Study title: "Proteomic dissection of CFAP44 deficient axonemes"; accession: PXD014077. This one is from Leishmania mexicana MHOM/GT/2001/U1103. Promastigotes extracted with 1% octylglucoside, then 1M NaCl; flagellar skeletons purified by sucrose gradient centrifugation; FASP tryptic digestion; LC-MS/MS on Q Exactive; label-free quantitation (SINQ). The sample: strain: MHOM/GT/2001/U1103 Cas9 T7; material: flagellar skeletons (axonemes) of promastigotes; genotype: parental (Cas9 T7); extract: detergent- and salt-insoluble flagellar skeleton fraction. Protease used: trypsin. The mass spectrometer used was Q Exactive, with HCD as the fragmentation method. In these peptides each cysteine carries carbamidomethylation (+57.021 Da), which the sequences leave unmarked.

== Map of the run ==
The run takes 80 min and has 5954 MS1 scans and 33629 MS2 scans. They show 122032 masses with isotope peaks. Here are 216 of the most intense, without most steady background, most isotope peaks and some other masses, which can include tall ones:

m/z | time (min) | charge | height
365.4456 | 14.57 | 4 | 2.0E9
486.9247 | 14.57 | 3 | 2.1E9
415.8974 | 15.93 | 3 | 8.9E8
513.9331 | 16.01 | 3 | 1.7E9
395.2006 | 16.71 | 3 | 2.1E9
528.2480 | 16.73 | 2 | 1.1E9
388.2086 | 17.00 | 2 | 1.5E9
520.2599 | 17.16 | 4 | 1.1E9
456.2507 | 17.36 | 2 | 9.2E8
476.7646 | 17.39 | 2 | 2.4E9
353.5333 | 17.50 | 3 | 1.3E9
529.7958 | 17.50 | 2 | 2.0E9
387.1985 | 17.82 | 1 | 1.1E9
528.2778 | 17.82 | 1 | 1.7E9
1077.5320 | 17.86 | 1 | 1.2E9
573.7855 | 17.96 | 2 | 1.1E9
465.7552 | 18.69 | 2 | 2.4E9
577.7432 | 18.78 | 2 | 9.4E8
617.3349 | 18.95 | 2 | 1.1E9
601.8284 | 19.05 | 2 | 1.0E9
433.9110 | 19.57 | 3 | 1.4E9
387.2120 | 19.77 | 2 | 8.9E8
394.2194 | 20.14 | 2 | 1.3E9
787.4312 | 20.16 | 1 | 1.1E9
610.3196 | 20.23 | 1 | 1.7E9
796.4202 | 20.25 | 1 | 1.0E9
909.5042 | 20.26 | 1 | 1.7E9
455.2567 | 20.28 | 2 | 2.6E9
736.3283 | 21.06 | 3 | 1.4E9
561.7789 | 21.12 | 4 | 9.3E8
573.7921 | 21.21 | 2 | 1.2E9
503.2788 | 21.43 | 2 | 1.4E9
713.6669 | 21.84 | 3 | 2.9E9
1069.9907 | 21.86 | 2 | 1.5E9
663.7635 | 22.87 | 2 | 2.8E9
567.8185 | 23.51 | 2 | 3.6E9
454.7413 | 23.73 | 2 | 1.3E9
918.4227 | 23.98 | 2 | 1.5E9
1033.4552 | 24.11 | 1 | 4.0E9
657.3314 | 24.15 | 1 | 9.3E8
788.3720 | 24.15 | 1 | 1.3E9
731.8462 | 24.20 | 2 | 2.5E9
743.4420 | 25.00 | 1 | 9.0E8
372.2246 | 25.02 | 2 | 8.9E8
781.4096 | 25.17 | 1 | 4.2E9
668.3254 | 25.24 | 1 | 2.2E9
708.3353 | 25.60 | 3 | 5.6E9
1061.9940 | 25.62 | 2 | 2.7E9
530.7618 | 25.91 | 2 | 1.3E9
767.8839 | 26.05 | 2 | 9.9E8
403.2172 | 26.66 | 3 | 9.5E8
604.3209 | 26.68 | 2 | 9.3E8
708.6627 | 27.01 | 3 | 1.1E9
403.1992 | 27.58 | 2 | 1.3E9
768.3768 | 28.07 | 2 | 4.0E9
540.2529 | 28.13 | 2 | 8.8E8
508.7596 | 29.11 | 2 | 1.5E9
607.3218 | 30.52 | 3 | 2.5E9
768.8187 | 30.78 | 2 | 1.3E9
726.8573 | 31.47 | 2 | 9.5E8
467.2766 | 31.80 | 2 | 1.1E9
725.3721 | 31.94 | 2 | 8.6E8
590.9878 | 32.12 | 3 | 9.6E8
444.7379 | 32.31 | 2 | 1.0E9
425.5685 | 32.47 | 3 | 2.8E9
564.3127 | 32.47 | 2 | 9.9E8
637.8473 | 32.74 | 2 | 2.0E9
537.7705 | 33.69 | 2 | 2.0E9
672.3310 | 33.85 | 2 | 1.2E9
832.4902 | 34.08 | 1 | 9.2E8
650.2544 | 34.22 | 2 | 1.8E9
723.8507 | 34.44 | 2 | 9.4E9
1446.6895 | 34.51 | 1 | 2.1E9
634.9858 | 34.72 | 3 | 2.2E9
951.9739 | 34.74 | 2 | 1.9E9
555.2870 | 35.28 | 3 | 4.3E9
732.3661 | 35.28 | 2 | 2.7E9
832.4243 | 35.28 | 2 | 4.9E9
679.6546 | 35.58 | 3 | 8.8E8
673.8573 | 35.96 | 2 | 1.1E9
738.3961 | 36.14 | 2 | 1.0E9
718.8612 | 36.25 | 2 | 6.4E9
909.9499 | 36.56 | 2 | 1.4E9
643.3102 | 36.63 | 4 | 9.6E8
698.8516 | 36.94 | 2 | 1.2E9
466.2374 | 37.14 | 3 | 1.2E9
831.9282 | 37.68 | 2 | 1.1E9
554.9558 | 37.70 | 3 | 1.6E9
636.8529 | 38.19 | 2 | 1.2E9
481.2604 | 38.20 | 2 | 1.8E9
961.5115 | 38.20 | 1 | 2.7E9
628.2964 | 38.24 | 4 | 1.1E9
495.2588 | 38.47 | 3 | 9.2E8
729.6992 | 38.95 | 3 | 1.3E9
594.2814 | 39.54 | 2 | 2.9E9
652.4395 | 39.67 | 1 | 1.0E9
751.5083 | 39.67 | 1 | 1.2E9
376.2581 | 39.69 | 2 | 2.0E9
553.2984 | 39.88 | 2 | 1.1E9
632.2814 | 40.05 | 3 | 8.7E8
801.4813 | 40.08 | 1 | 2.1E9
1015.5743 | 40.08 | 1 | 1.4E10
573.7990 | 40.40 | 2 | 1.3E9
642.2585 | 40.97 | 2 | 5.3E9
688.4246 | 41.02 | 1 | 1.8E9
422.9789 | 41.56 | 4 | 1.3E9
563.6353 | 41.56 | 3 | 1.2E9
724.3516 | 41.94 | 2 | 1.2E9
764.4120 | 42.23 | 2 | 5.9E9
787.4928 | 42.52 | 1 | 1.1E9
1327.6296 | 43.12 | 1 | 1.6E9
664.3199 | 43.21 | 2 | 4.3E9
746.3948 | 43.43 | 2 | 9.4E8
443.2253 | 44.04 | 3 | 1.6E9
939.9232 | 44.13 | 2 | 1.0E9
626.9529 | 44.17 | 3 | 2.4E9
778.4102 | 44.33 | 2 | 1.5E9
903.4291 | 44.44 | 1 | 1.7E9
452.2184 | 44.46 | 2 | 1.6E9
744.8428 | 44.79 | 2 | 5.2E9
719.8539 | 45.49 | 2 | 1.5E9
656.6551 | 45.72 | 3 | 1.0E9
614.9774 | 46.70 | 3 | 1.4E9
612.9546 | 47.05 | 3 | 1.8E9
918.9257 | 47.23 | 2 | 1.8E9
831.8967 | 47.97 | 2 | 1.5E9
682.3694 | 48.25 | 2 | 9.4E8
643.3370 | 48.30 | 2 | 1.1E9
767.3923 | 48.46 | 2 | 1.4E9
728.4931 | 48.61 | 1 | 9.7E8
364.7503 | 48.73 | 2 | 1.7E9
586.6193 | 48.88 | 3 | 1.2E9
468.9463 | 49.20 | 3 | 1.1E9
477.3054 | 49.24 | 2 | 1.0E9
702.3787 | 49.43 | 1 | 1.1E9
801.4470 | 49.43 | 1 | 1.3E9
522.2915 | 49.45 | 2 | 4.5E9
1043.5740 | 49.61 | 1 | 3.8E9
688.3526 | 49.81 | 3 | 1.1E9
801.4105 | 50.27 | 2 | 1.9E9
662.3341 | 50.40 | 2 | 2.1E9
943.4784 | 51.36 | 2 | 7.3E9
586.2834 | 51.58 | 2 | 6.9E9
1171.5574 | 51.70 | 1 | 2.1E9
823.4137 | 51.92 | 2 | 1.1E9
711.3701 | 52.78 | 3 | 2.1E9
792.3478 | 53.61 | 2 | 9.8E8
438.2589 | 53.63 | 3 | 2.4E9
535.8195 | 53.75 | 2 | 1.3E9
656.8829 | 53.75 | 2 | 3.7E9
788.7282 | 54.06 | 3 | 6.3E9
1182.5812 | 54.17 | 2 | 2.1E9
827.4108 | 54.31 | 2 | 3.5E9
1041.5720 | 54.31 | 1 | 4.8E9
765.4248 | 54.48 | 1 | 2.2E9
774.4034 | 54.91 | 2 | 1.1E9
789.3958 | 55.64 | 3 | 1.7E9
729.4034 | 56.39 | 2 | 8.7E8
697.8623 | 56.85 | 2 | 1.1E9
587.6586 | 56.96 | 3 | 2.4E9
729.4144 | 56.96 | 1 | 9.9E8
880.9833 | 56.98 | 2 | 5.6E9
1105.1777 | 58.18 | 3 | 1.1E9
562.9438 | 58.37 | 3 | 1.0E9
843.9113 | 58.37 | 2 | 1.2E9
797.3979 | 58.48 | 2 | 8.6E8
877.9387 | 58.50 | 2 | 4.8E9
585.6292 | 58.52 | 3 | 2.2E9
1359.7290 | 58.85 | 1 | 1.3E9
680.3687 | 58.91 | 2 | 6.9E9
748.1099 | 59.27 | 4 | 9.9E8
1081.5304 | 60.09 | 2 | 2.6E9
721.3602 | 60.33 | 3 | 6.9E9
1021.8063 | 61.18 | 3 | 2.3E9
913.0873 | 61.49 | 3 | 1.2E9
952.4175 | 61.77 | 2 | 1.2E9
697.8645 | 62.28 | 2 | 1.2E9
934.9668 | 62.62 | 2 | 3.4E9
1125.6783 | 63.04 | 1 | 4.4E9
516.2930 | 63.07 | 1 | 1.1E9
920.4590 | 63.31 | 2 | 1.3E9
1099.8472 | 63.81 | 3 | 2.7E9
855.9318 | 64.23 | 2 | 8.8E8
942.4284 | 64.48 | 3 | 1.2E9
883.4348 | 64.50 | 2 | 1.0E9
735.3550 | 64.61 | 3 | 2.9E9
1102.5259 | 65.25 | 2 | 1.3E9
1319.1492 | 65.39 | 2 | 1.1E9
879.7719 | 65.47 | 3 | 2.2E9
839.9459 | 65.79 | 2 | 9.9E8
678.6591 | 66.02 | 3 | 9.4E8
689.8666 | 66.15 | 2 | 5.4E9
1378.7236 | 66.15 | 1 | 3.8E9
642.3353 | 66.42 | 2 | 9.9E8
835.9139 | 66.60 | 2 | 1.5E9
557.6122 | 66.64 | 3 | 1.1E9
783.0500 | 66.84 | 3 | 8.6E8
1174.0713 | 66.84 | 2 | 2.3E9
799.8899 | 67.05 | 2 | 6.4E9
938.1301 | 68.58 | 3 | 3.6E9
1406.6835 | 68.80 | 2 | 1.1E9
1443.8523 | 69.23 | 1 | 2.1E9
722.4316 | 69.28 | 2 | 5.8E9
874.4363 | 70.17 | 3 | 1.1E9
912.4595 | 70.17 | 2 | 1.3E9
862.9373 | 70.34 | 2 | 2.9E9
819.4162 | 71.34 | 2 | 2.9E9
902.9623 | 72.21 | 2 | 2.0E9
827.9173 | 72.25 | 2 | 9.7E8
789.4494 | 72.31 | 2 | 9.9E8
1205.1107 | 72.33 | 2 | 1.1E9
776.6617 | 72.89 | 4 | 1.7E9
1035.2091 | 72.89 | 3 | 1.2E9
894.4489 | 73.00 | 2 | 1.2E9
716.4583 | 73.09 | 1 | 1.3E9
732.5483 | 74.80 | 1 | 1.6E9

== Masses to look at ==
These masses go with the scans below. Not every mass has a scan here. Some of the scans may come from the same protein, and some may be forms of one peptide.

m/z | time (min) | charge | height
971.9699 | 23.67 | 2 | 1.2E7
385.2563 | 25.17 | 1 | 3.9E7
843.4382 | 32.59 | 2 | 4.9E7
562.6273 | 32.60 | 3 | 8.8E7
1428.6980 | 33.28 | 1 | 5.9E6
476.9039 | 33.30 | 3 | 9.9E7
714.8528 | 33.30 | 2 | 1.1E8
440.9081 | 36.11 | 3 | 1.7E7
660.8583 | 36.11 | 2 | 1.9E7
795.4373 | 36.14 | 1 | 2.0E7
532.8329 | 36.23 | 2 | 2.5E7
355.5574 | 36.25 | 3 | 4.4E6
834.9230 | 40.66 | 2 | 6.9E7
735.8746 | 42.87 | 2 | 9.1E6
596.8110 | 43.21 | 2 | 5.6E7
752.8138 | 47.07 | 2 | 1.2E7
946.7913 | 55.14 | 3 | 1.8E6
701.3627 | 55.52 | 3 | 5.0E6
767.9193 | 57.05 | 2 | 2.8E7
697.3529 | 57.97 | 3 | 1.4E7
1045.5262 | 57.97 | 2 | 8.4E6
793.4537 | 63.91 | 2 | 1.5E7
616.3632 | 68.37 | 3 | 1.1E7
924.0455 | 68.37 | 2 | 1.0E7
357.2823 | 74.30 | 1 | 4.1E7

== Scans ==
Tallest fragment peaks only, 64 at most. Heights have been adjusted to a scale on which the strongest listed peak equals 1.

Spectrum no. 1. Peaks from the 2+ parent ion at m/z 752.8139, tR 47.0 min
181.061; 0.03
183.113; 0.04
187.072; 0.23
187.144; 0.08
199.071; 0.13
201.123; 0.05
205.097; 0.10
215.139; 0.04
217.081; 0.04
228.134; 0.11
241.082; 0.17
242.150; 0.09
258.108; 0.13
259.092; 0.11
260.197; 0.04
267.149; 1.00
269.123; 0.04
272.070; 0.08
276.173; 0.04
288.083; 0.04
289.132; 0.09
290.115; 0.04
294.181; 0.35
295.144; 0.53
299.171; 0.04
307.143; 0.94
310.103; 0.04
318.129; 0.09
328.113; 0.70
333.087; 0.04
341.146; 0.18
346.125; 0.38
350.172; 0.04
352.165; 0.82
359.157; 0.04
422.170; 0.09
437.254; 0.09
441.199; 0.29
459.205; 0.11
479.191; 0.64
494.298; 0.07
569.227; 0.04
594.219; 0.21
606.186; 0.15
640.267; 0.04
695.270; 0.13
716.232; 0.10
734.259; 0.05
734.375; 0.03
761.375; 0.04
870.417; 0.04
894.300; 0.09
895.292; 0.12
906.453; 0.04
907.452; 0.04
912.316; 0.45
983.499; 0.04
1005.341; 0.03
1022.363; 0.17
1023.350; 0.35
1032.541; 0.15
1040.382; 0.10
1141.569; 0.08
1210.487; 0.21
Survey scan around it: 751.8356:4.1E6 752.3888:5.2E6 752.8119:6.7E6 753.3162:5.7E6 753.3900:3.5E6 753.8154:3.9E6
Candidate peptides:
1. FFGLQCGTDGDCK (99%)
From: Profilin (LMXM_31_0520, E9B2H5)
Matched peaks: 199.071 [int. TD-H2O], 205.097 [int. FG], 217.081 [int. TD], 242.150 [int. LQ], 267.149 [a2], 288.083 [int. DGD], 289.132 [y2-H2O], 290.115 [y2-NH3], 295.144 [b2], 299.171 [int. GLQ], 307.143 [y2], 333.087 [int. GDC], 352.165 [b3], 422.170 [y3], 459.205 [int. GLQC], 479.191 [y4], 594.219 [y5], 695.270 [y6], 894.300 [y8-H2O], 895.292 [y8-NH3], 912.316 [y8], 1022.363 [y9-H2O], 1023.350 [y9-NH3], 1040.382 [y9], 1210.487 [y11]

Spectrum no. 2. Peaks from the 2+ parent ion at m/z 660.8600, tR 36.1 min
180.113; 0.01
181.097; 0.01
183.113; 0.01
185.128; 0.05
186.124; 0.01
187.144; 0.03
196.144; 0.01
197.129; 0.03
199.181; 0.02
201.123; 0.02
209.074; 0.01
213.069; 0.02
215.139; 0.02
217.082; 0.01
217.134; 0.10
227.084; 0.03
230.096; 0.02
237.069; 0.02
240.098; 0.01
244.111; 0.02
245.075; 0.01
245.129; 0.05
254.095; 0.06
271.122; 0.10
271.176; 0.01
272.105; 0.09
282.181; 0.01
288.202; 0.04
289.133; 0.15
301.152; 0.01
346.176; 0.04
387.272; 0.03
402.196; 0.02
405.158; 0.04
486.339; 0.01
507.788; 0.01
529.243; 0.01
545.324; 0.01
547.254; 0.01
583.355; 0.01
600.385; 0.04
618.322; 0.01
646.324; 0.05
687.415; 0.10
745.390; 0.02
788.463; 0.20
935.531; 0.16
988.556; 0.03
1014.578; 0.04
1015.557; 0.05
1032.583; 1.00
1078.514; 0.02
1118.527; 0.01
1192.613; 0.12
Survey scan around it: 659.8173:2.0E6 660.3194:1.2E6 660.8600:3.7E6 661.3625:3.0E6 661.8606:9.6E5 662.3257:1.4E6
Candidate peptides:
1. KCPFTSNVVIR (99%)
From: Putative 40S ribosomal protein S11 (LMXM_20_1650, E9AUU6)
Matched peaks: 217.134 [int. PF-CO], 245.129 [int. PF], 271.122 [b2-H2O], 271.176 [y2-NH3], 272.105 [b2-NH3], 288.202 [y2], 289.133 [b2], 301.152 [int. SNV], 346.176 [int. PFT], 387.272 [y3], 402.196 [int. TSNV], 405.158 [int. CPF], 486.339 [y4], 507.788 [y9-H2O(2+)], 547.254 [int. PFTSN], 583.355 [y5-NH3], 600.385 [y5], 646.324 [int. PFTSNV], 687.415 [y6], 788.463 [y7], 935.531 [y8], 1014.578 [y9-H2O], 1015.557 [y9-NH3], 1032.583 [y9], 1192.613 [y10]

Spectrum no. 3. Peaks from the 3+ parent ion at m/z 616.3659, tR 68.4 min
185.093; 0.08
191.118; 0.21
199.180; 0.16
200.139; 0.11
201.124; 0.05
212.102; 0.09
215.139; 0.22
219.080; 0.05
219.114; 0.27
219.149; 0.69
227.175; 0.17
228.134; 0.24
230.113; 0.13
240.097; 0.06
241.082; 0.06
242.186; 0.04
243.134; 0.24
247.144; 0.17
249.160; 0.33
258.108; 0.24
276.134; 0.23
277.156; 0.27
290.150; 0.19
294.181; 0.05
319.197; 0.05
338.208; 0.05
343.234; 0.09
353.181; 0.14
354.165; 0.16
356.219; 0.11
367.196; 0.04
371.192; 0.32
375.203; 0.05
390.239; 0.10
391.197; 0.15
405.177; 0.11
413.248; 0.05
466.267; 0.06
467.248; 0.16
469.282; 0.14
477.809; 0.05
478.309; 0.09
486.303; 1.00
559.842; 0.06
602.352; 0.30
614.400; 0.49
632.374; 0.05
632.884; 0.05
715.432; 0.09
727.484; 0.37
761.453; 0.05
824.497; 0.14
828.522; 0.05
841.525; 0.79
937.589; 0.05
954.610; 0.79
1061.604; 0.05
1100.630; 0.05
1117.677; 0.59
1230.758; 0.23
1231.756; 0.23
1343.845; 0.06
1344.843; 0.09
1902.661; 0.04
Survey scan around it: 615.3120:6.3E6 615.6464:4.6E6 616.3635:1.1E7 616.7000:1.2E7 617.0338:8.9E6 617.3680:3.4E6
Candidate peptides:
1. VFQELLYLNLKPTIR (99%)
From: Pentacotripeptide-repeat region of PRORP domain-containing protein (LMXM_31_1210, E9B2P6)
Matched peaks: 199.180 [int. LL-CO], 200.139 [int. LN-CO], 215.139 [int. TI], 219.149 [a2], 227.175 [int. LL], 228.134 [int. LN], 230.113 [int. QE-CO], 240.097 [int. QE-H2O], 242.186 [int. LK], 243.134 [int. EL], 247.144 [b2], 249.160 [int. LY-CO], 258.108 [int. QE], 276.134 [int. FQ], 277.156 [int. LY], 338.208 [int. ELL-H2O], 353.181 [int. QEL-H2O], 356.219 [int. ELL], 371.192 [int. QEL], 375.203 [b3], 390.239 [int. LLY], 391.197 [int. YLN], 405.177 [int. FQE], 469.282 [y4-NH3], 477.809 [y8(2+)], 486.303 [y4], 614.400 [y5], 727.484 [y6], 824.497 [y7-NH3], 841.525 [y7], 937.589 [y8-NH3], 954.610 [y8], 1117.677 [y9], 1230.758 [y10], 1231.756 [y10 isotope], 1343.845 [y11], 1344.843 [y11 isotope]
Likely also present: AFALLLPSVTAK/2 at m/z 615.87, with 219.114 [b2], 290.150 [b3], 319.197 [y3], 602.352 [y6], 715.432 [y7], 828.522 [y8]

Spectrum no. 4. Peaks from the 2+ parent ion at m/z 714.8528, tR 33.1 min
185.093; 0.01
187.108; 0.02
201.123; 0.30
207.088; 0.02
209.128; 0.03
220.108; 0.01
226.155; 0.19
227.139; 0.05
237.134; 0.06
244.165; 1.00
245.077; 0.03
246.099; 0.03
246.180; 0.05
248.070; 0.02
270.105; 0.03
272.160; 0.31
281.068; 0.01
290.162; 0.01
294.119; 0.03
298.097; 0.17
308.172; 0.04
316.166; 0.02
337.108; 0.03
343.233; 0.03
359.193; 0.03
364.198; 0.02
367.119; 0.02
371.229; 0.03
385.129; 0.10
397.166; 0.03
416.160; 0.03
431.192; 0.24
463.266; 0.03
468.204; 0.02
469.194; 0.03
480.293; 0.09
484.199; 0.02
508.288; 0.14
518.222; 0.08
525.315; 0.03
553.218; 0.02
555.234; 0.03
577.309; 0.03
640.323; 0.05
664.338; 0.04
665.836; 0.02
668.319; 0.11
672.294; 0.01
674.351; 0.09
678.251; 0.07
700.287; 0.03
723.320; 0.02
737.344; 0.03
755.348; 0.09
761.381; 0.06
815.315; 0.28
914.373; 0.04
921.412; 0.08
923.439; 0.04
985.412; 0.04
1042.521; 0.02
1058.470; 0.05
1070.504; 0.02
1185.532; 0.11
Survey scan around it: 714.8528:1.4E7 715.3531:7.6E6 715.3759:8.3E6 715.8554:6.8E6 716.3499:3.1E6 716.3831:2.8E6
Candidate peptides:
1. SLAVHCSPAFDPK (99%)
From: Putative 40S ribosomal protein S11 (LMXM_20_1650, E9AUU6)
Matched peaks: 185.093 [int. SP], 201.123 [b2], 226.155 [y2-H2O], 227.139 [y2-NH3], 237.134 [int. VH], 244.165 [y2], 248.070 [int. CS], 272.160 [b3], 298.097 [int. HC], 308.172 [int. AVH], 316.166 [int. PAF], 343.233 [a4], 359.193 [y3], 367.119 [int. HCS-H2O], 371.229 [b4], 385.129 [int. HCS], 397.166 [int. VHC], 416.160 [int. CSPA], 431.192 [int. PAFD], 468.204 [int. AVHC], 480.293 [a5], 484.199 [int. VHCS], 508.288 [b5], 640.323 [a6], 668.319 [b6], 674.351 [y6], 737.344 [b7-H2O], 755.348 [b7], 761.381 [y7], 921.412 [y8], 923.439 [b9], 1058.470 [y9], 1070.504 [b10], 1185.532 [b11]

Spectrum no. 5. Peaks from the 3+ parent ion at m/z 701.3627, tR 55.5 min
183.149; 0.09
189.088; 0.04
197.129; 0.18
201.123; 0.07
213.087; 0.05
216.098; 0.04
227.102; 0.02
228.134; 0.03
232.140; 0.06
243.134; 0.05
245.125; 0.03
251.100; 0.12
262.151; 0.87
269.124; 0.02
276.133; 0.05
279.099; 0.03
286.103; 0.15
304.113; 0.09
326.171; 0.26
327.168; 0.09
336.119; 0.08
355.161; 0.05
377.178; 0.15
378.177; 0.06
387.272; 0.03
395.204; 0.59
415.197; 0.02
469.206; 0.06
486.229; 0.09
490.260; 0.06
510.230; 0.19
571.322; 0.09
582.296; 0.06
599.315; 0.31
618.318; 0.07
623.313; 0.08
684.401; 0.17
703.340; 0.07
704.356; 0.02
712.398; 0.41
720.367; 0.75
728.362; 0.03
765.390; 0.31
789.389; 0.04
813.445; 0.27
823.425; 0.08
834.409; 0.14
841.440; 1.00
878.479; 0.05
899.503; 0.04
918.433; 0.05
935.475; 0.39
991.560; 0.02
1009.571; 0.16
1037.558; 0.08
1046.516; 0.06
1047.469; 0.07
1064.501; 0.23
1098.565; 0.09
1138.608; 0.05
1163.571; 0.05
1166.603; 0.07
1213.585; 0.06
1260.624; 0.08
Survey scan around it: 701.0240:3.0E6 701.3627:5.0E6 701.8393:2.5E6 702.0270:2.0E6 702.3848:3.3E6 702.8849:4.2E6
Candidate peptides: no reliable match
Part of the spectrum fits: EREALLEPVETNPLDYGR/3 at m/z 701.03, with 232.140 [y2], 395.204 [y3], 415.197 [b3], 486.229 [b4], 510.230 [y4], 599.315 [b5], 623.313 [y5], 712.398 [b6], 720.367 [y6], 834.409 [y7], 841.440 [b7], 1037.558 [b9], 1064.501 [y9], 1163.571 [y10], 1166.603 [b10], 1260.624 [y11]

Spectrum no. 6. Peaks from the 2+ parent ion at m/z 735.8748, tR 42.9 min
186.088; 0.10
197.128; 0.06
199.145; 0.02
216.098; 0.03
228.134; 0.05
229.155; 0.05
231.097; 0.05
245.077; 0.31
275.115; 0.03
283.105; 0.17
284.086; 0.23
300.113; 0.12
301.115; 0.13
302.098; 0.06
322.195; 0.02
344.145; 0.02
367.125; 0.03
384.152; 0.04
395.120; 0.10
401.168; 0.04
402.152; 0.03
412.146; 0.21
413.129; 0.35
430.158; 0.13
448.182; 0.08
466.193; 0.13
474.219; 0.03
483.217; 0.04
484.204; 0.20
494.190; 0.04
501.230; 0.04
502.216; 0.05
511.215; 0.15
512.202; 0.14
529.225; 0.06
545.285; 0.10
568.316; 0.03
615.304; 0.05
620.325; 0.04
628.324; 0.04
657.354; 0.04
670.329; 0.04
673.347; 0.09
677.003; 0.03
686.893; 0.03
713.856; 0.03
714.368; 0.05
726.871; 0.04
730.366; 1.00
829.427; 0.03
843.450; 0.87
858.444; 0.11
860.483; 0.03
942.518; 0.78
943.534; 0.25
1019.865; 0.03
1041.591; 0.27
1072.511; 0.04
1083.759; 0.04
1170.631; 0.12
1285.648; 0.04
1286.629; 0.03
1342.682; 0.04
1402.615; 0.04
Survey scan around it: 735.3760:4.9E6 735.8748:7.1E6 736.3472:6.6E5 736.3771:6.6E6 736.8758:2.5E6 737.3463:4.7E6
Candidate peptides:
1. QGDEVVIGQCRPL (99%)
From: Putative 40S ribosomal protein S11 (LMXM_20_1650, E9AUU6)
Matched peaks: 186.088 [b2], 199.145 [int. VV], 229.155 [y2], 245.077 [int. DE], 283.105 [b3-H2O], 284.086 [b3-NH3], 301.115 [b3], 302.098 [int. GDE], 344.145 [int. DEV], 401.168 [int. GDEV], 412.146 [b4-H2O], 413.129 [b4-NH3], 430.158 [b4], 501.230 [a5], 502.216 [int. GQCR], 511.215 [b5-H2O], 512.202 [b5-NH3], 529.225 [b5], 545.285 [y4], 670.329 [b12(2+)], 673.347 [y5], 726.871 [prec-H2O(2+)], 730.366 [y6], 843.450 [y7], 942.518 [y8], 1041.591 [y9], 1170.631 [y10], 1285.648 [y11], 1342.682 [y12]

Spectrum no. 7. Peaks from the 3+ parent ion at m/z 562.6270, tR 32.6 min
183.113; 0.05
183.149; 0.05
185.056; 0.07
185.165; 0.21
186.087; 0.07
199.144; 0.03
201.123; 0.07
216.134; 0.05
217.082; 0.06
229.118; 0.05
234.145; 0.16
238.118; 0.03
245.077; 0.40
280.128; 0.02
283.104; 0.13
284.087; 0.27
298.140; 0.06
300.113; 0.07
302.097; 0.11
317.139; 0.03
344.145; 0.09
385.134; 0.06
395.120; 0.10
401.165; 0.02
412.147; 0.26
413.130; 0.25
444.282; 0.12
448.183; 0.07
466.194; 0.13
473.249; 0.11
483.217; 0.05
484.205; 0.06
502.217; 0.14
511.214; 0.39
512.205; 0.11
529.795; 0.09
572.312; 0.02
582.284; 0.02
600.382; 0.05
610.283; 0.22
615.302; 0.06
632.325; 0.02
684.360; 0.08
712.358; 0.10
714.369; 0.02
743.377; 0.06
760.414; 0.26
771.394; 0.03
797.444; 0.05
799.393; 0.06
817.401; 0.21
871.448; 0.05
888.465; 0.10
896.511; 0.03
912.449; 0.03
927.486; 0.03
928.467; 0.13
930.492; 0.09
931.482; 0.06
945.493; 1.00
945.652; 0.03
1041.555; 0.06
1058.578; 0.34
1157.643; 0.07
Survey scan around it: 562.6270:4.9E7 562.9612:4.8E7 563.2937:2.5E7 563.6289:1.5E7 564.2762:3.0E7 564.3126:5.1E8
Compared with scan 6, the neutral mass is about 215.12 Da heavier. Shared peaks include scan 6's b2. Moved by the same mass: that scan's y2 to 444.282 (y4 here), y4 to 760.414 (y6 here), y5 to 888.465 (y7 here), y6 to 945.493 (y8 here), y7 to 1058.578 (y9 here).
Candidate peptides:
1. QGDEVVIGQCRPLSK (99%)
From: Putative 40S ribosomal protein S11 (LMXM_20_1650, E9AUU6)
Matched peaks: 183.113 [int. LS-H2O], 186.087 [b2], 199.144 [int. VV], 201.123 [int. LS], 216.134 [y2-H2O], 217.082 [int. DE-CO], 229.118 [int. EV], 234.145 [y2], 245.077 [int. DE], 283.104 [b3-H2O], 284.087 [b3-NH3], 302.097 [int. GDE], 317.139 [int. CR], 344.145 [int. DEV], 401.165 [int. GDEV], 412.147 [b4-H2O], 413.130 [b4-NH3], 444.282 [y4], 473.249 [y8(2+)], 502.217 [int. GQCR], 511.214 [b5-H2O], 529.795 [y9(2+)], 600.382 [y5], 610.283 [b6-H2O], 760.414 [y6], 871.448 [y7-NH3], 888.465 [y7], 927.486 [y8-H2O], 928.467 [y8-NH3], 945.493 [y8], 1041.555 [y9-NH3], 1058.578 [y9], 1157.643 [y10]

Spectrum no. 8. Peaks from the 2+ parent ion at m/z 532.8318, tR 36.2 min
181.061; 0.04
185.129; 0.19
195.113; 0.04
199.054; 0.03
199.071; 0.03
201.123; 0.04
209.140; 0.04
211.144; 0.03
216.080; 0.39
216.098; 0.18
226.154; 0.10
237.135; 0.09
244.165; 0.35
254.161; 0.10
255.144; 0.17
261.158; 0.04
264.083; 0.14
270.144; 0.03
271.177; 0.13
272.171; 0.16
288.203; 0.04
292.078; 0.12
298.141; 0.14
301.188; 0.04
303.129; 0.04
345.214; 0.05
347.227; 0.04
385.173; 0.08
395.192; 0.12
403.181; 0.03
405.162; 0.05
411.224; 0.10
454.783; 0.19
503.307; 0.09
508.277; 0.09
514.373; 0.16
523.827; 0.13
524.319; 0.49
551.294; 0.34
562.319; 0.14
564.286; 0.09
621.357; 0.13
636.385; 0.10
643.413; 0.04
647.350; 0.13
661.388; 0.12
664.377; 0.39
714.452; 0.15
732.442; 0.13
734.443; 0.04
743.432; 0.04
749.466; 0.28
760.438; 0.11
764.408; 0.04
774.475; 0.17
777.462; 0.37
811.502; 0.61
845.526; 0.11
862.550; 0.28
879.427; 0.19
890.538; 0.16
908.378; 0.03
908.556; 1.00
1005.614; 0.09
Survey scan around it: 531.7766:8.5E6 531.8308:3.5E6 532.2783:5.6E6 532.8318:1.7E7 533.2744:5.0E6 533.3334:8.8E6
Candidate peptides:
1. RPPAELIIR (99%)
From: Pentacotripeptide-repeat region of PRORP domain-containing protein (LMXM_31_1210, E9B2P6)
Matched peaks: 195.113 [int. PP], 237.135 [b2-NH3], 254.161 [b2], 271.177 [y2-NH3], 288.203 [y2], 298.141 [int. PAE], 395.192 [int. PPAE], 411.224 [int. PAEL], 454.783 [y8(2+)], 508.277 [int. PPAEL], 514.373 [y4], 523.827 [prec-H2O(2+)], 524.319 [prec-NH3(2+)], 551.294 [b5], 621.357 [int. PPAELI], 636.385 [a6], 643.413 [y5], 647.350 [b6-NH3], 664.377 [b6], 714.452 [y6], 749.466 [a7], 760.438 [b7-NH3], 777.462 [b7], 811.502 [y7], 862.550 [a8], 890.538 [b8], 908.556 [y8]
Likely also present: CMLVSQSLK/2 at m/z 533.28, with 292.078 [b2], 347.227 [y3], 405.162 [b3], 562.319 [y5], 661.388 [y6], 774.475 [y7]

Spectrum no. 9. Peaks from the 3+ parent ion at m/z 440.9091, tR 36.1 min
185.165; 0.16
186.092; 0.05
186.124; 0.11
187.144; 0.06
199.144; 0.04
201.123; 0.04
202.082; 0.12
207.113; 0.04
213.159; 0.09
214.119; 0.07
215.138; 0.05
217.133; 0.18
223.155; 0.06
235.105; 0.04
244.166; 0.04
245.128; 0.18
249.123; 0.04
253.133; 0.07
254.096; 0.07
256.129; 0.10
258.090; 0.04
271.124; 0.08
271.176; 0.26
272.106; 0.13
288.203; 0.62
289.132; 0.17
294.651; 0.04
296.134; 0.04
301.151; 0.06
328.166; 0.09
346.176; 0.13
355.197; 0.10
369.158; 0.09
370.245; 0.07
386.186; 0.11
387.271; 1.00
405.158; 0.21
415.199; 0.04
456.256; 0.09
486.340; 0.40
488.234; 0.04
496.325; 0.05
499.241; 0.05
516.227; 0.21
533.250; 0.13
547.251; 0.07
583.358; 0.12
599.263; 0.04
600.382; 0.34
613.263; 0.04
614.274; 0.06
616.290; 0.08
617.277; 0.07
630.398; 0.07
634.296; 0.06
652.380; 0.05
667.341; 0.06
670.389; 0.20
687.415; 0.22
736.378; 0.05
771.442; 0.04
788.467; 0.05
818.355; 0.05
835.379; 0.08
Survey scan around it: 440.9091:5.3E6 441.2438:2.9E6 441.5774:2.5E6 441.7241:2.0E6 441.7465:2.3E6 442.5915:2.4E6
The same neutral mass as scan 2, at another charge and at about the same time. Recurring here: that scan's b2, y2, y3, y4, y5, y6 and y7.
Candidate peptides:
1. KCPFTSNVVIR (99%)
From: Putative 40S ribosomal protein S11 (LMXM_20_1650, E9AUU6)
Matched peaks: 185.165 [int. VI-CO], 186.124 [int. NV-CO], 199.144 [int. VV], 202.082 [int. SN], 213.159 [int. VI], 214.119 [int. NV], 217.133 [int. PF-CO], 245.128 [int. PF], 249.123 [int. FT], 258.090 [int. CP], 271.124 [b2-H2O], 271.176 [y2-NH3], 272.106 [b2-NH3], 288.203 [y2], 289.132 [b2], 301.151 [int. SNV], 328.166 [int. PFT-H2O], 346.176 [int. PFT], 369.158 [b3-NH3], 370.245 [y3-NH3], 386.186 [b3], 387.271 [y3], 405.158 [int. CPF], 486.340 [y4], 516.227 [b4-NH3], 533.250 [b4], 547.251 [int. PFTSN], 583.358 [y5-NH3], 600.382 [y5], 616.290 [b5-H2O], 617.277 [b5-NH3], 634.296 [b5], 670.389 [y6-NH3], 687.415 [y6], 771.442 [y7-NH3], 788.467 [y7], 818.355 [b7-NH3], 835.379 [b7]

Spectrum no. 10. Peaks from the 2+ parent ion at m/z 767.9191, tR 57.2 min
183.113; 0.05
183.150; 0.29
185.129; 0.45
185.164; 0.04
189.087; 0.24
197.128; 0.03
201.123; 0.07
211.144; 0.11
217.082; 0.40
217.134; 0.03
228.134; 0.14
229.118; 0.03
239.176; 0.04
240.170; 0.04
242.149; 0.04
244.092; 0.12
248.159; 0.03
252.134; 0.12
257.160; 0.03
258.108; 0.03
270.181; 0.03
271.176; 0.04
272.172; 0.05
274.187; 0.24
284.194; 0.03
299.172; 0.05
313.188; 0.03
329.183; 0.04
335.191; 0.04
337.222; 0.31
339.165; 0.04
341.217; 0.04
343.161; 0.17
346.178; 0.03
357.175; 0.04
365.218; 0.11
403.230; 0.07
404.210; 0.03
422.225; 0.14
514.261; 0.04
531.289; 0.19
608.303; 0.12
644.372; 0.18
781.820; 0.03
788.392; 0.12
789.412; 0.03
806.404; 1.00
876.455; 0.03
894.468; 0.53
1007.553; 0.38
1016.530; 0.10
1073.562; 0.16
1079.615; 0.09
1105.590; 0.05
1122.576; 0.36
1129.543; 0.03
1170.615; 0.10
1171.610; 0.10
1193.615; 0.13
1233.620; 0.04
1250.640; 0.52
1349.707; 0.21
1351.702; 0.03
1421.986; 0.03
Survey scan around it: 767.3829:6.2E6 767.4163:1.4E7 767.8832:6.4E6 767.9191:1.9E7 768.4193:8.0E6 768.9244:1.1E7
Candidate peptides: unassigned
Part of the spectrum fits: AIVGADLSYIQEVR/2 at m/z 767.42, with 185.129 [b2], 274.187 [y2], 284.194 [b3], 341.217 [b4], 403.230 [y3], 531.289 [y4], 644.372 [y5], 894.468 [y7], 1007.553 [y8], 1122.576 [y9], 1193.615 [y10], 1250.640 [y11], 1349.707 [y12]

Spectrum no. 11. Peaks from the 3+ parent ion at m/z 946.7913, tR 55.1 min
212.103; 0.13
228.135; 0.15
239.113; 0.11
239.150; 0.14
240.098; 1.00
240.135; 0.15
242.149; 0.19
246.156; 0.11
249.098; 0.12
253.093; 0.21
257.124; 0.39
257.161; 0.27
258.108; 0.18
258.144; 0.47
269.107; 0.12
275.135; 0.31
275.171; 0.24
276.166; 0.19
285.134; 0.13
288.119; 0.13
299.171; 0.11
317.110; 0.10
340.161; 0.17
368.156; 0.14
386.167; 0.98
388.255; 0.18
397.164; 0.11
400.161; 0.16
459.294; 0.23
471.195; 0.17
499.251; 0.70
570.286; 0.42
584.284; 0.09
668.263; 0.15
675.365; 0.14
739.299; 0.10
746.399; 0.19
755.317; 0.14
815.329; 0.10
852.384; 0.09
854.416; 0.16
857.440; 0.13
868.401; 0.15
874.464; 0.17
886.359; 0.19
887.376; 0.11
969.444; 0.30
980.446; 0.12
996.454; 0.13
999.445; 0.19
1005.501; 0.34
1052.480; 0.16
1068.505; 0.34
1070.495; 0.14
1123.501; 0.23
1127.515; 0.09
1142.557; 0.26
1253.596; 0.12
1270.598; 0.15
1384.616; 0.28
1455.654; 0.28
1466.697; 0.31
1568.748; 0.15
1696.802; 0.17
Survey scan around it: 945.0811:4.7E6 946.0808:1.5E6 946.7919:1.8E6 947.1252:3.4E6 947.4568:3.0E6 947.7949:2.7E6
Candidate peptides:
1. (ac)-SQQLAFHDVSNDAIQHMQASEALQK (99%)
From: Uncharacterized protein (LMXM_08_1222, E9AMJ4)
Matched peaks: 240.098 [b2-H2O], 242.149 [int. QL], 253.093 [int. HD], 257.124 [int. QQ], 257.161 [y2-H2O], 258.108 [b2], 258.144 [y2-NH3], 269.107 [int. HM], 275.171 [y2], 285.134 [int. FH], 288.119 [int. ASE], 317.110 [int. SND], 368.156 [b3-H2O], 386.167 [b3], 388.255 [y3], 397.164 [int. QHM], 400.161 [int. FHD], 459.294 [y4], 499.251 [b4], 570.286 [b5], 675.365 [y6], 746.399 [y7], 854.416 [b7], 857.440 [y8-NH3], 874.464 [y8], 969.444 [b8], 1005.501 [y9], 1052.480 [y19-H2O(2+)], 1068.505 [b9], 1142.557 [y10], 1253.596 [y11-NH3], 1384.616 [b12], 1455.654 [b13], 1568.748 [b14], 1696.802 [b15]

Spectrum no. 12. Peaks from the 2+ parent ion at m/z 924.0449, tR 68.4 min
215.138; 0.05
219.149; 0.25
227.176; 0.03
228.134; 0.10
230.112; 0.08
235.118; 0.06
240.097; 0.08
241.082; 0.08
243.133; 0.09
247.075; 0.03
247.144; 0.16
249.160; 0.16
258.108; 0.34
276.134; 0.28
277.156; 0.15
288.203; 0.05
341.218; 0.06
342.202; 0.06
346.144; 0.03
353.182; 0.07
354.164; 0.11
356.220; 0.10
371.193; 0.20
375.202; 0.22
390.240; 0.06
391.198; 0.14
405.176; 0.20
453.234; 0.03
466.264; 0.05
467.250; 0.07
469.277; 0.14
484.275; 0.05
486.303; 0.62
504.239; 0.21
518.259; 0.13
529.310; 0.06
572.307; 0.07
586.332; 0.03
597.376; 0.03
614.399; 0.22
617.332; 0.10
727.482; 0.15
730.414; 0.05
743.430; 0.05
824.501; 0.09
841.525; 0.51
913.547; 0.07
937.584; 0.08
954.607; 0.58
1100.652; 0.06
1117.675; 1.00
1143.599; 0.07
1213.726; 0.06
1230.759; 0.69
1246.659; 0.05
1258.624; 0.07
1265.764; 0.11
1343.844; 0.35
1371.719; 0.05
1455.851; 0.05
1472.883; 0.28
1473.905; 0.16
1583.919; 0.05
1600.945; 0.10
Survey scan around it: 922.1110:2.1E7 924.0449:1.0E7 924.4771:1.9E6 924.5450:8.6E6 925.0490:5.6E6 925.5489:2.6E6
The same neutral mass as scan 3, at another charge and at about the same time. Recurring here: scan 3's y4, y5, y6, y7, y8, y9, y10 and y11.
Candidate peptides:
1. VFQELLYLNLKPTIR (99%)
From: Pentacotripeptide-repeat region of PRORP domain-containing protein (LMXM_31_1210, E9B2P6)
Matched peaks: 215.138 [int. TI], 219.149 [a2], 227.176 [int. LL], 228.134 [int. LN], 230.112 [int. QE-CO], 240.097 [int. QE-H2O], 243.133 [int. EL], 247.144 [b2], 249.160 [int. LY-CO], 258.108 [int. QE], 276.134 [int. FQ], 277.156 [int. LY], 288.203 [y2], 341.218 [int. LNL], 353.182 [int. QEL-H2O], 356.220 [int. ELL], 371.193 [int. QEL], 375.202 [b3], 390.240 [int. LLY], 391.198 [int. YLN], 405.176 [int. FQE], 469.277 [y4-NH3], 484.275 [int. QELL], 486.303 [y4], 518.259 [int. FQEL], 597.376 [y5-NH3], 614.399 [y5], 617.332 [b5], 727.482 [y6], 730.414 [b6], 824.501 [y7-NH3], 841.525 [y7], 937.584 [y8-NH3], 954.607 [y8], 1100.652 [y9-NH3], 1117.675 [y9], 1213.726 [y10-NH3], 1230.759 [y10], 1343.844 [y11], 1455.851 [y12-NH3], 1472.883 [y12], 1583.919 [y13-NH3], 1600.945 [y13]

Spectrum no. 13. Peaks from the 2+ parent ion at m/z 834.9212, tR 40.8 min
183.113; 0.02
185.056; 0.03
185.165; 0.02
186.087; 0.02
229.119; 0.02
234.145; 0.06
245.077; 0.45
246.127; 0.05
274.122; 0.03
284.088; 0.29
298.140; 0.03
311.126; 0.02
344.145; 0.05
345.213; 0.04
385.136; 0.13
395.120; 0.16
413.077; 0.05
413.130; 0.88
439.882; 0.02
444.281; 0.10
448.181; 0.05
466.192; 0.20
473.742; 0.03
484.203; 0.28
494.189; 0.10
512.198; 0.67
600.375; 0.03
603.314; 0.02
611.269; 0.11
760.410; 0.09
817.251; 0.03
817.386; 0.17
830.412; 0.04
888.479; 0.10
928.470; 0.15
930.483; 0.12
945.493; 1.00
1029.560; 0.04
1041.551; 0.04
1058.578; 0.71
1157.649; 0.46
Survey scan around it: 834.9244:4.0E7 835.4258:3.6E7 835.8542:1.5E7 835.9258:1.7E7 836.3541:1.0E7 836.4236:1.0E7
Against scan 7, this peptide measures about 17.03 Da lighter. The peaks in common include scan 7's y2, y4, y6, y7, y8, y9 and y10.
Candidate peptides:
1. (pyro)-QGDEVVIGQCRPLSK (99%)
From: Putative 40S ribosomal protein S11 (LMXM_20_1650, E9AUU6)
Matched peaks: 186.087 [int. GQ], 229.119 [int. EV], 234.145 [y2], 245.077 [int. DE], 284.088 [b3], 344.145 [int. DEV], 385.136 [a4], 395.120 [b4-H2O], 413.130 [b4], 444.281 [y4], 484.203 [a5], 494.189 [b5-H2O], 512.198 [b5], 611.269 [b6], 760.410 [y6], 888.479 [y7], 928.470 [y8-NH3], 945.493 [y8], 1041.551 [y9-NH3], 1058.578 [y9], 1157.649 [y10]

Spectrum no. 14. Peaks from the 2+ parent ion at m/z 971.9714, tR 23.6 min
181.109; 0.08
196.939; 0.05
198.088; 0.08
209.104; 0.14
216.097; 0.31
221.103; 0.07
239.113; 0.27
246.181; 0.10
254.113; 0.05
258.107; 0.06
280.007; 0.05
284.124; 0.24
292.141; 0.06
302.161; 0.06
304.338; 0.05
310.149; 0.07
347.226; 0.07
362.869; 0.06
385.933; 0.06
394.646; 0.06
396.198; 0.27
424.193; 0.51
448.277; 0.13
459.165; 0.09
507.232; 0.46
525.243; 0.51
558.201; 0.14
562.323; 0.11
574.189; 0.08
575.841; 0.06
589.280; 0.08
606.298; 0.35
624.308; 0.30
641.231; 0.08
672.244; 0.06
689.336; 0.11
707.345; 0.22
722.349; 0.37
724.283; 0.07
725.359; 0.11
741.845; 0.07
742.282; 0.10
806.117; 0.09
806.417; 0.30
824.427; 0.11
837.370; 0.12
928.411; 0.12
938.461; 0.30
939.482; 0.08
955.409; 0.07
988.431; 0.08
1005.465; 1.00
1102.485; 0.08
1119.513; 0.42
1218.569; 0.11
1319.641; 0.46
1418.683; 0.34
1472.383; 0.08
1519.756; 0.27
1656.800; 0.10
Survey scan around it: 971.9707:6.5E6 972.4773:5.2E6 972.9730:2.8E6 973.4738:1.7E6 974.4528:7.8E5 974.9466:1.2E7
Candidate peptides:
1. NTAHTVTVNPADCNTTVK (99%)
From: Profilin (LMXM_31_0520, E9B2H5)
Matched peaks: 181.109 [int. AH-CO], 198.088 [b2-H2O], 209.104 [int. AH], 216.097 [b2], 221.103 [int. HT-H2O], 239.113 [int. HT], 246.181 [y2], 284.124 [int. PAD], 292.141 [int. TAH-H2O], 310.149 [int. TAH], 347.226 [y3], 396.198 [a4], 424.193 [b4], 448.277 [y4], 507.232 [b5-H2O], 525.243 [b5], 558.201 [int. PADCN], 562.323 [y5], 606.298 [b6-H2O], 624.308 [b6], 707.345 [b7-H2O], 722.349 [y6], 725.359 [b7], 806.417 [b8-H2O], 824.427 [b8], 837.370 [y7], 938.461 [b9], 988.431 [y9-NH3], 1005.465 [y9], 1102.485 [y10-NH3], 1119.513 [y10], 1218.569 [y11], 1319.641 [y12], 1418.683 [y13], 1519.756 [y14], 1656.800 [y15]

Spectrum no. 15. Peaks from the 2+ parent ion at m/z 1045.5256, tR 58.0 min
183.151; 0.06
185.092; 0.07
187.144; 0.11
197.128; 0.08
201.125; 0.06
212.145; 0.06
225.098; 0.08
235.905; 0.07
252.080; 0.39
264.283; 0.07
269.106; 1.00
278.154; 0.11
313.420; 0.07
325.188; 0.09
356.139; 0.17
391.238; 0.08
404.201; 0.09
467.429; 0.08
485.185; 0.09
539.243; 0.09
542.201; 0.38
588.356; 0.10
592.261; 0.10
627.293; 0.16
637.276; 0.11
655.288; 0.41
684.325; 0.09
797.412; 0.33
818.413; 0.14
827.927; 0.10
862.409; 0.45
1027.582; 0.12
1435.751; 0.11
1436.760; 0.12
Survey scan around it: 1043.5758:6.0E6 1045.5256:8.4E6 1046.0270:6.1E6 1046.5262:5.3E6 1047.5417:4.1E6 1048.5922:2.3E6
Candidate peptides:
1. MHSEGIPLNTQTYNLLMK (90%)
From: Pentacotripeptide-repeat region of PRORP domain-containing protein (LMXM_31_1210, E9B2P6)
Matched peaks: 225.098 [int. HS], 269.106 [b2], 278.154 [y2], 325.188 [int. PLN], 356.139 [b3], 391.238 [y3], 485.185 [b4], 542.201 [b5], 627.293 [a6], 637.276 [b6-H2O], 655.288 [b6], 1435.751 [y12], 1436.760 [y12 isotope]

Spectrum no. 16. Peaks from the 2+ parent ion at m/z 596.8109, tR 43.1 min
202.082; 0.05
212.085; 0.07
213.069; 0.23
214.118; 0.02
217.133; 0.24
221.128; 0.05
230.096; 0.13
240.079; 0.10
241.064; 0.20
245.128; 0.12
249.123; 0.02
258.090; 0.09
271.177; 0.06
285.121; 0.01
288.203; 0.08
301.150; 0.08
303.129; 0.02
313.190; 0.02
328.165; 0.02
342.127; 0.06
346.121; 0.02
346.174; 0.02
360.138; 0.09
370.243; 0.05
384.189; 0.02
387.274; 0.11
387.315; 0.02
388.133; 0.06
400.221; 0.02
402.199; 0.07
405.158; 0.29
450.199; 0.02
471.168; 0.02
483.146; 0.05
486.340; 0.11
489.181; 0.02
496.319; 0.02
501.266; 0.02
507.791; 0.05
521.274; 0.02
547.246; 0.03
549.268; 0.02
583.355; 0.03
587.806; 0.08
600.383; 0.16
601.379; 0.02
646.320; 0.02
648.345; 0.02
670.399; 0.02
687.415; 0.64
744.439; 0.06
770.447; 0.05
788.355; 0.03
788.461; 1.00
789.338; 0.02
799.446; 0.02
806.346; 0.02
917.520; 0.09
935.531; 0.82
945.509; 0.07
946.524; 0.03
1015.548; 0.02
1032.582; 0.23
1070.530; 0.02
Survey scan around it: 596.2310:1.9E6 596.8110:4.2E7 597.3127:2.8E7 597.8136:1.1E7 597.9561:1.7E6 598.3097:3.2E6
Against scan 2, the neutral mass is about 128.10 Da lighter. Shared peaks include that scan's y2, y3, y4, y5, y6, y7, y8 and y9.
Candidate peptides:
1. CPFTSNVVIR (99%)
From: Putative 40S ribosomal protein S11 (LMXM_20_1650, E9AUU6)
Matched peaks: 202.082 [int. SN], 214.118 [int. NV], 217.133 [int. PF-CO], 221.128 [int. FT-CO], 230.096 [a2], 240.079 [b2-H2O], 245.128 [int. PF], 249.123 [int. FT], 258.090 [b2], 271.177 [y2-NH3], 285.121 [int. TSN-H2O], 288.203 [y2], 301.150 [int. SNV], 303.129 [int. TSN], 328.165 [int. PFT-H2O], 346.174 [int. PFT], 370.243 [y3-NH3], 387.274 [y3], 400.221 [int. SNVV], 402.199 [int. TSNV], 405.158 [b3], 450.199 [int. FTSN], 486.340 [y4], 507.791 [y9-H2O(2+)], 583.355 [y5-NH3], 587.806 [prec-H2O(2+)], 600.383 [y5], 646.320 [int. PFTSNV], 687.415 [y6], 770.447 [y7-H2O], 788.461 [y7], 806.346 [b7], 917.520 [y8-H2O], 935.531 [y8], 1015.548 [y9-NH3], 1032.582 [y9]

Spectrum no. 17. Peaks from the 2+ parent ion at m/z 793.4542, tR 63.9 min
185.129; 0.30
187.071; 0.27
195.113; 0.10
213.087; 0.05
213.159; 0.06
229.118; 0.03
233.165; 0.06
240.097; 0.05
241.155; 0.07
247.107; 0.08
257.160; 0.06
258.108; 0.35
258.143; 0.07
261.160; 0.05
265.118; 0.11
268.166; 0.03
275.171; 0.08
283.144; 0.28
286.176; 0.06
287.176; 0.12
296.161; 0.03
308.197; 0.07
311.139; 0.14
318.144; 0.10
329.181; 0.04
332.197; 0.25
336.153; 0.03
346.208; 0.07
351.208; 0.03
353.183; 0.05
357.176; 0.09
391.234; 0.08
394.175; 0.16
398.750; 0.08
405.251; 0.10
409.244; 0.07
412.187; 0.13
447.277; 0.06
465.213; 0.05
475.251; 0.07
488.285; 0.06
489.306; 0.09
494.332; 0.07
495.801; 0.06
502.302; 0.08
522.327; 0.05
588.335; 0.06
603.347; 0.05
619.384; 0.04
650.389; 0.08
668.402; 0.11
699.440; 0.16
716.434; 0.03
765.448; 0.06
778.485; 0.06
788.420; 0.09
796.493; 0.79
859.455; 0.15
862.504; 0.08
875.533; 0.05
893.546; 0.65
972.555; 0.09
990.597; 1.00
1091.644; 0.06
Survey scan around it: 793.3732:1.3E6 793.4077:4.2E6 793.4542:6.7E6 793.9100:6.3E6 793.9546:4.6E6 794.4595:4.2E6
Candidate peptides:
1. ALFYTPPPPITLQK (99%)
From: Pentacotripeptide-repeat region of PRORP domain-containing protein (LMXM_31_1210, E9B2P6)
Matched peaks: 185.129 [b2], 195.113 [int. PP], 233.165 [int. LF-CO], 247.107 [int. YT-H2O], 257.160 [y2-H2O], 258.143 [y2-NH3], 261.160 [int. LF], 265.118 [int. YT], 275.171 [y2], 283.144 [int. FY-CO], 296.161 [int. TPP], 308.197 [int. PPI], 311.139 [int. FY], 332.197 [b3], 394.175 [int. FYT-H2O], 398.750 [y7(2+)], 405.251 [int. PPPI], 409.244 [int. PPIT], 412.187 [int. FYT], 447.277 [y8(2+)], 489.306 [y4], 495.801 [y9(2+)], 502.302 [int. PPPPI], 522.327 [int. PPITL], 603.347 [int. PPPPIT], 619.384 [int. PPPITL], 650.389 [int. PPITLQ], 699.440 [y6], 778.485 [y7-H2O], 796.493 [y7], 875.533 [y8-H2O], 893.546 [y8], 990.597 [y9], 1091.644 [y10]
Likely also present: DAAVEQLAAELEAQK/2 at m/z 793.41, with 187.071 [b2], 258.108 [b3], 346.208 [y3], 357.176 [b4], 475.251 [y4], 588.335 [y5], 788.420 [y7], 859.455 [y8]

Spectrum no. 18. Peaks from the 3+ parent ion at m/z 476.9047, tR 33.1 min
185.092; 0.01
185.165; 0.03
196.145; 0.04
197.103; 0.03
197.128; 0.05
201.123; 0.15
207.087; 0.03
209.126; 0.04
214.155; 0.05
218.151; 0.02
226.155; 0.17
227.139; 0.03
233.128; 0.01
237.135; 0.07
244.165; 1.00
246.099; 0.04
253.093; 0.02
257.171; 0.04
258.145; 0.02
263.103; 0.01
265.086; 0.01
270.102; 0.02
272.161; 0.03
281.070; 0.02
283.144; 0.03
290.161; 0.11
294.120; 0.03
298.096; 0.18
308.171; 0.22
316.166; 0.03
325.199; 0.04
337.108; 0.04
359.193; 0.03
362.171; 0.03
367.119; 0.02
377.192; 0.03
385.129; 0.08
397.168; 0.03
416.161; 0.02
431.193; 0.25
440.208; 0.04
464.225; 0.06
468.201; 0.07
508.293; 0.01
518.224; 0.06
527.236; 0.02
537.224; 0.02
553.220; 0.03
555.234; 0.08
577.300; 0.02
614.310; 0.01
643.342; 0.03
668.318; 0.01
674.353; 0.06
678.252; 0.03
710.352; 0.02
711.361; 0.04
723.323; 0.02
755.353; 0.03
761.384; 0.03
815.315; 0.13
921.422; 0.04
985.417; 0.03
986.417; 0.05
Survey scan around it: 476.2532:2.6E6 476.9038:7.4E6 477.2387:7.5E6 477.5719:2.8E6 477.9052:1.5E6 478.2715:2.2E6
The same neutral mass as scan 4, at another charge and at about the same time. The peaks in common include scan 4's b5, b6, b7, y2, y3, y6, y7 and y8.
Candidate peptides:
1. SLAVHCSPAFDPK (99%)
From: Putative 40S ribosomal protein S11 (LMXM_20_1650, E9AUU6)
Matched peaks: 201.123 [b2], 226.155 [y2-H2O], 227.139 [y2-NH3], 244.165 [y2], 272.161 [b3], 308.171 [int. AVH], 316.166 [int. PAF], 359.193 [y3], 367.119 [int. HCS-H2O], 385.129 [int. HCS], 397.168 [int. VHC], 416.161 [int. CSPA], 431.193 [int. PAFD], 468.201 [int. AVHC], 508.293 [b5], 577.300 [y5], 668.318 [b6], 674.353 [y6], 755.353 [b7], 761.384 [y7], 921.422 [y8]

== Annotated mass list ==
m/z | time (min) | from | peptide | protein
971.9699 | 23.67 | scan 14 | NTAHTVTVNPADCNTTVK | Profilin (E9B2H5)
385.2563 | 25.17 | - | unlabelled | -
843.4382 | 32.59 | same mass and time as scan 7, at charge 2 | QGDEVVIGQCRPLSK | Putative 40S ribosomal protein S11 (E9AUU6)
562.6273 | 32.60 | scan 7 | QGDEVVIGQCRPLSK | Putative 40S ribosomal protein S11 (E9AUU6)
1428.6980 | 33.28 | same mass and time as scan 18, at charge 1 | SLAVHCSPAFDPK | Putative 40S ribosomal protein S11 (E9AUU6)
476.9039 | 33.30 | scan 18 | SLAVHCSPAFDPK | Putative 40S ribosomal protein S11 (E9AUU6)
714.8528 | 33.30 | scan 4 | SLAVHCSPAFDPK | Putative 40S ribosomal protein S11 (E9AUU6)
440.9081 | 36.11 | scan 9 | KCPFTSNVVIR | Putative 40S ribosomal protein S11 (E9AUU6)
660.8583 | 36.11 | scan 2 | KCPFTSNVVIR | Putative 40S ribosomal protein S11 (E9AUU6)
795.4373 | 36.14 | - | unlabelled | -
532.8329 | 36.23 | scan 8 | RPPAELIIR | Pentacotripeptide-repeat region of PRORP domain-containing protein (E9B2P6)
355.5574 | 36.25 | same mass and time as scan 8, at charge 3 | RPPAELIIR | Pentacotripeptide-repeat region of PRORP domain-containing protein (E9B2P6)
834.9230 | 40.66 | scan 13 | (pyro)-QGDEVVIGQCRPLSK | Putative 40S ribosomal protein S11 (E9AUU6)
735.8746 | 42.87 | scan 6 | QGDEVVIGQCRPL | Putative 40S ribosomal protein S11 (E9AUU6)
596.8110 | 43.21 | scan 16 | CPFTSNVVIR | Putative 40S ribosomal protein S11 (E9AUU6)
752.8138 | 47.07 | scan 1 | FFGLQCGTDGDCK | Profilin (E9B2H5)
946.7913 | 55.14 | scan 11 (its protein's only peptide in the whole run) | (ac)-SQQLAFHDVSNDAIQHMQASEALQK | Uncharacterized protein (E9AMJ4) (rests on one peptide)
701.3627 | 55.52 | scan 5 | unlabelled | -
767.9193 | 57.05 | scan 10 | unlabelled | -
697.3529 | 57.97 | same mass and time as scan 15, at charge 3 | MHSEGIPLNTQTYNLLMK | Pentacotripeptide-repeat region of PRORP domain-containing protein (E9B2P6)
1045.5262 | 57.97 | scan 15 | MHSEGIPLNTQTYNLLMK | Pentacotripeptide-repeat region of PRORP domain-containing protein (E9B2P6)
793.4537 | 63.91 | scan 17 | ALFYTPPPPITLQK | Pentacotripeptide-repeat region of PRORP domain-containing protein (E9B2P6)
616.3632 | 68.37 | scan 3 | VFQELLYLNLKPTIR | Pentacotripeptide-repeat region of PRORP domain-containing protein (E9B2P6)
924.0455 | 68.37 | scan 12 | VFQELLYLNLKPTIR | Pentacotripeptide-repeat region of PRORP domain-containing protein (E9B2P6)
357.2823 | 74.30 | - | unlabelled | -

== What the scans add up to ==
- Scans 1 and 14: 2 peptides of Profilin (LMXM_31_0520, E9B2H5). These scans cover residues 69-81 and 122-139 of its 150 residues.
- Scans 2, 4, 6, 7, 9, 13, 16 and 18: 5 peptides of Putative 40S ribosomal protein S11 (LMXM_20_1650, E9AUU6). These scans cover residues 40-50 and 89-116 of its 141 residues.
- Scans 3, 8, 12, 15 and 17: 4 peptides of Pentacotripeptide-repeat region of PRORP domain-containing protein (LMXM_31_1210, E9B2P6). These scans cover residues 6-14, 84-101, 226-240 and 781-794 of its 801 residues.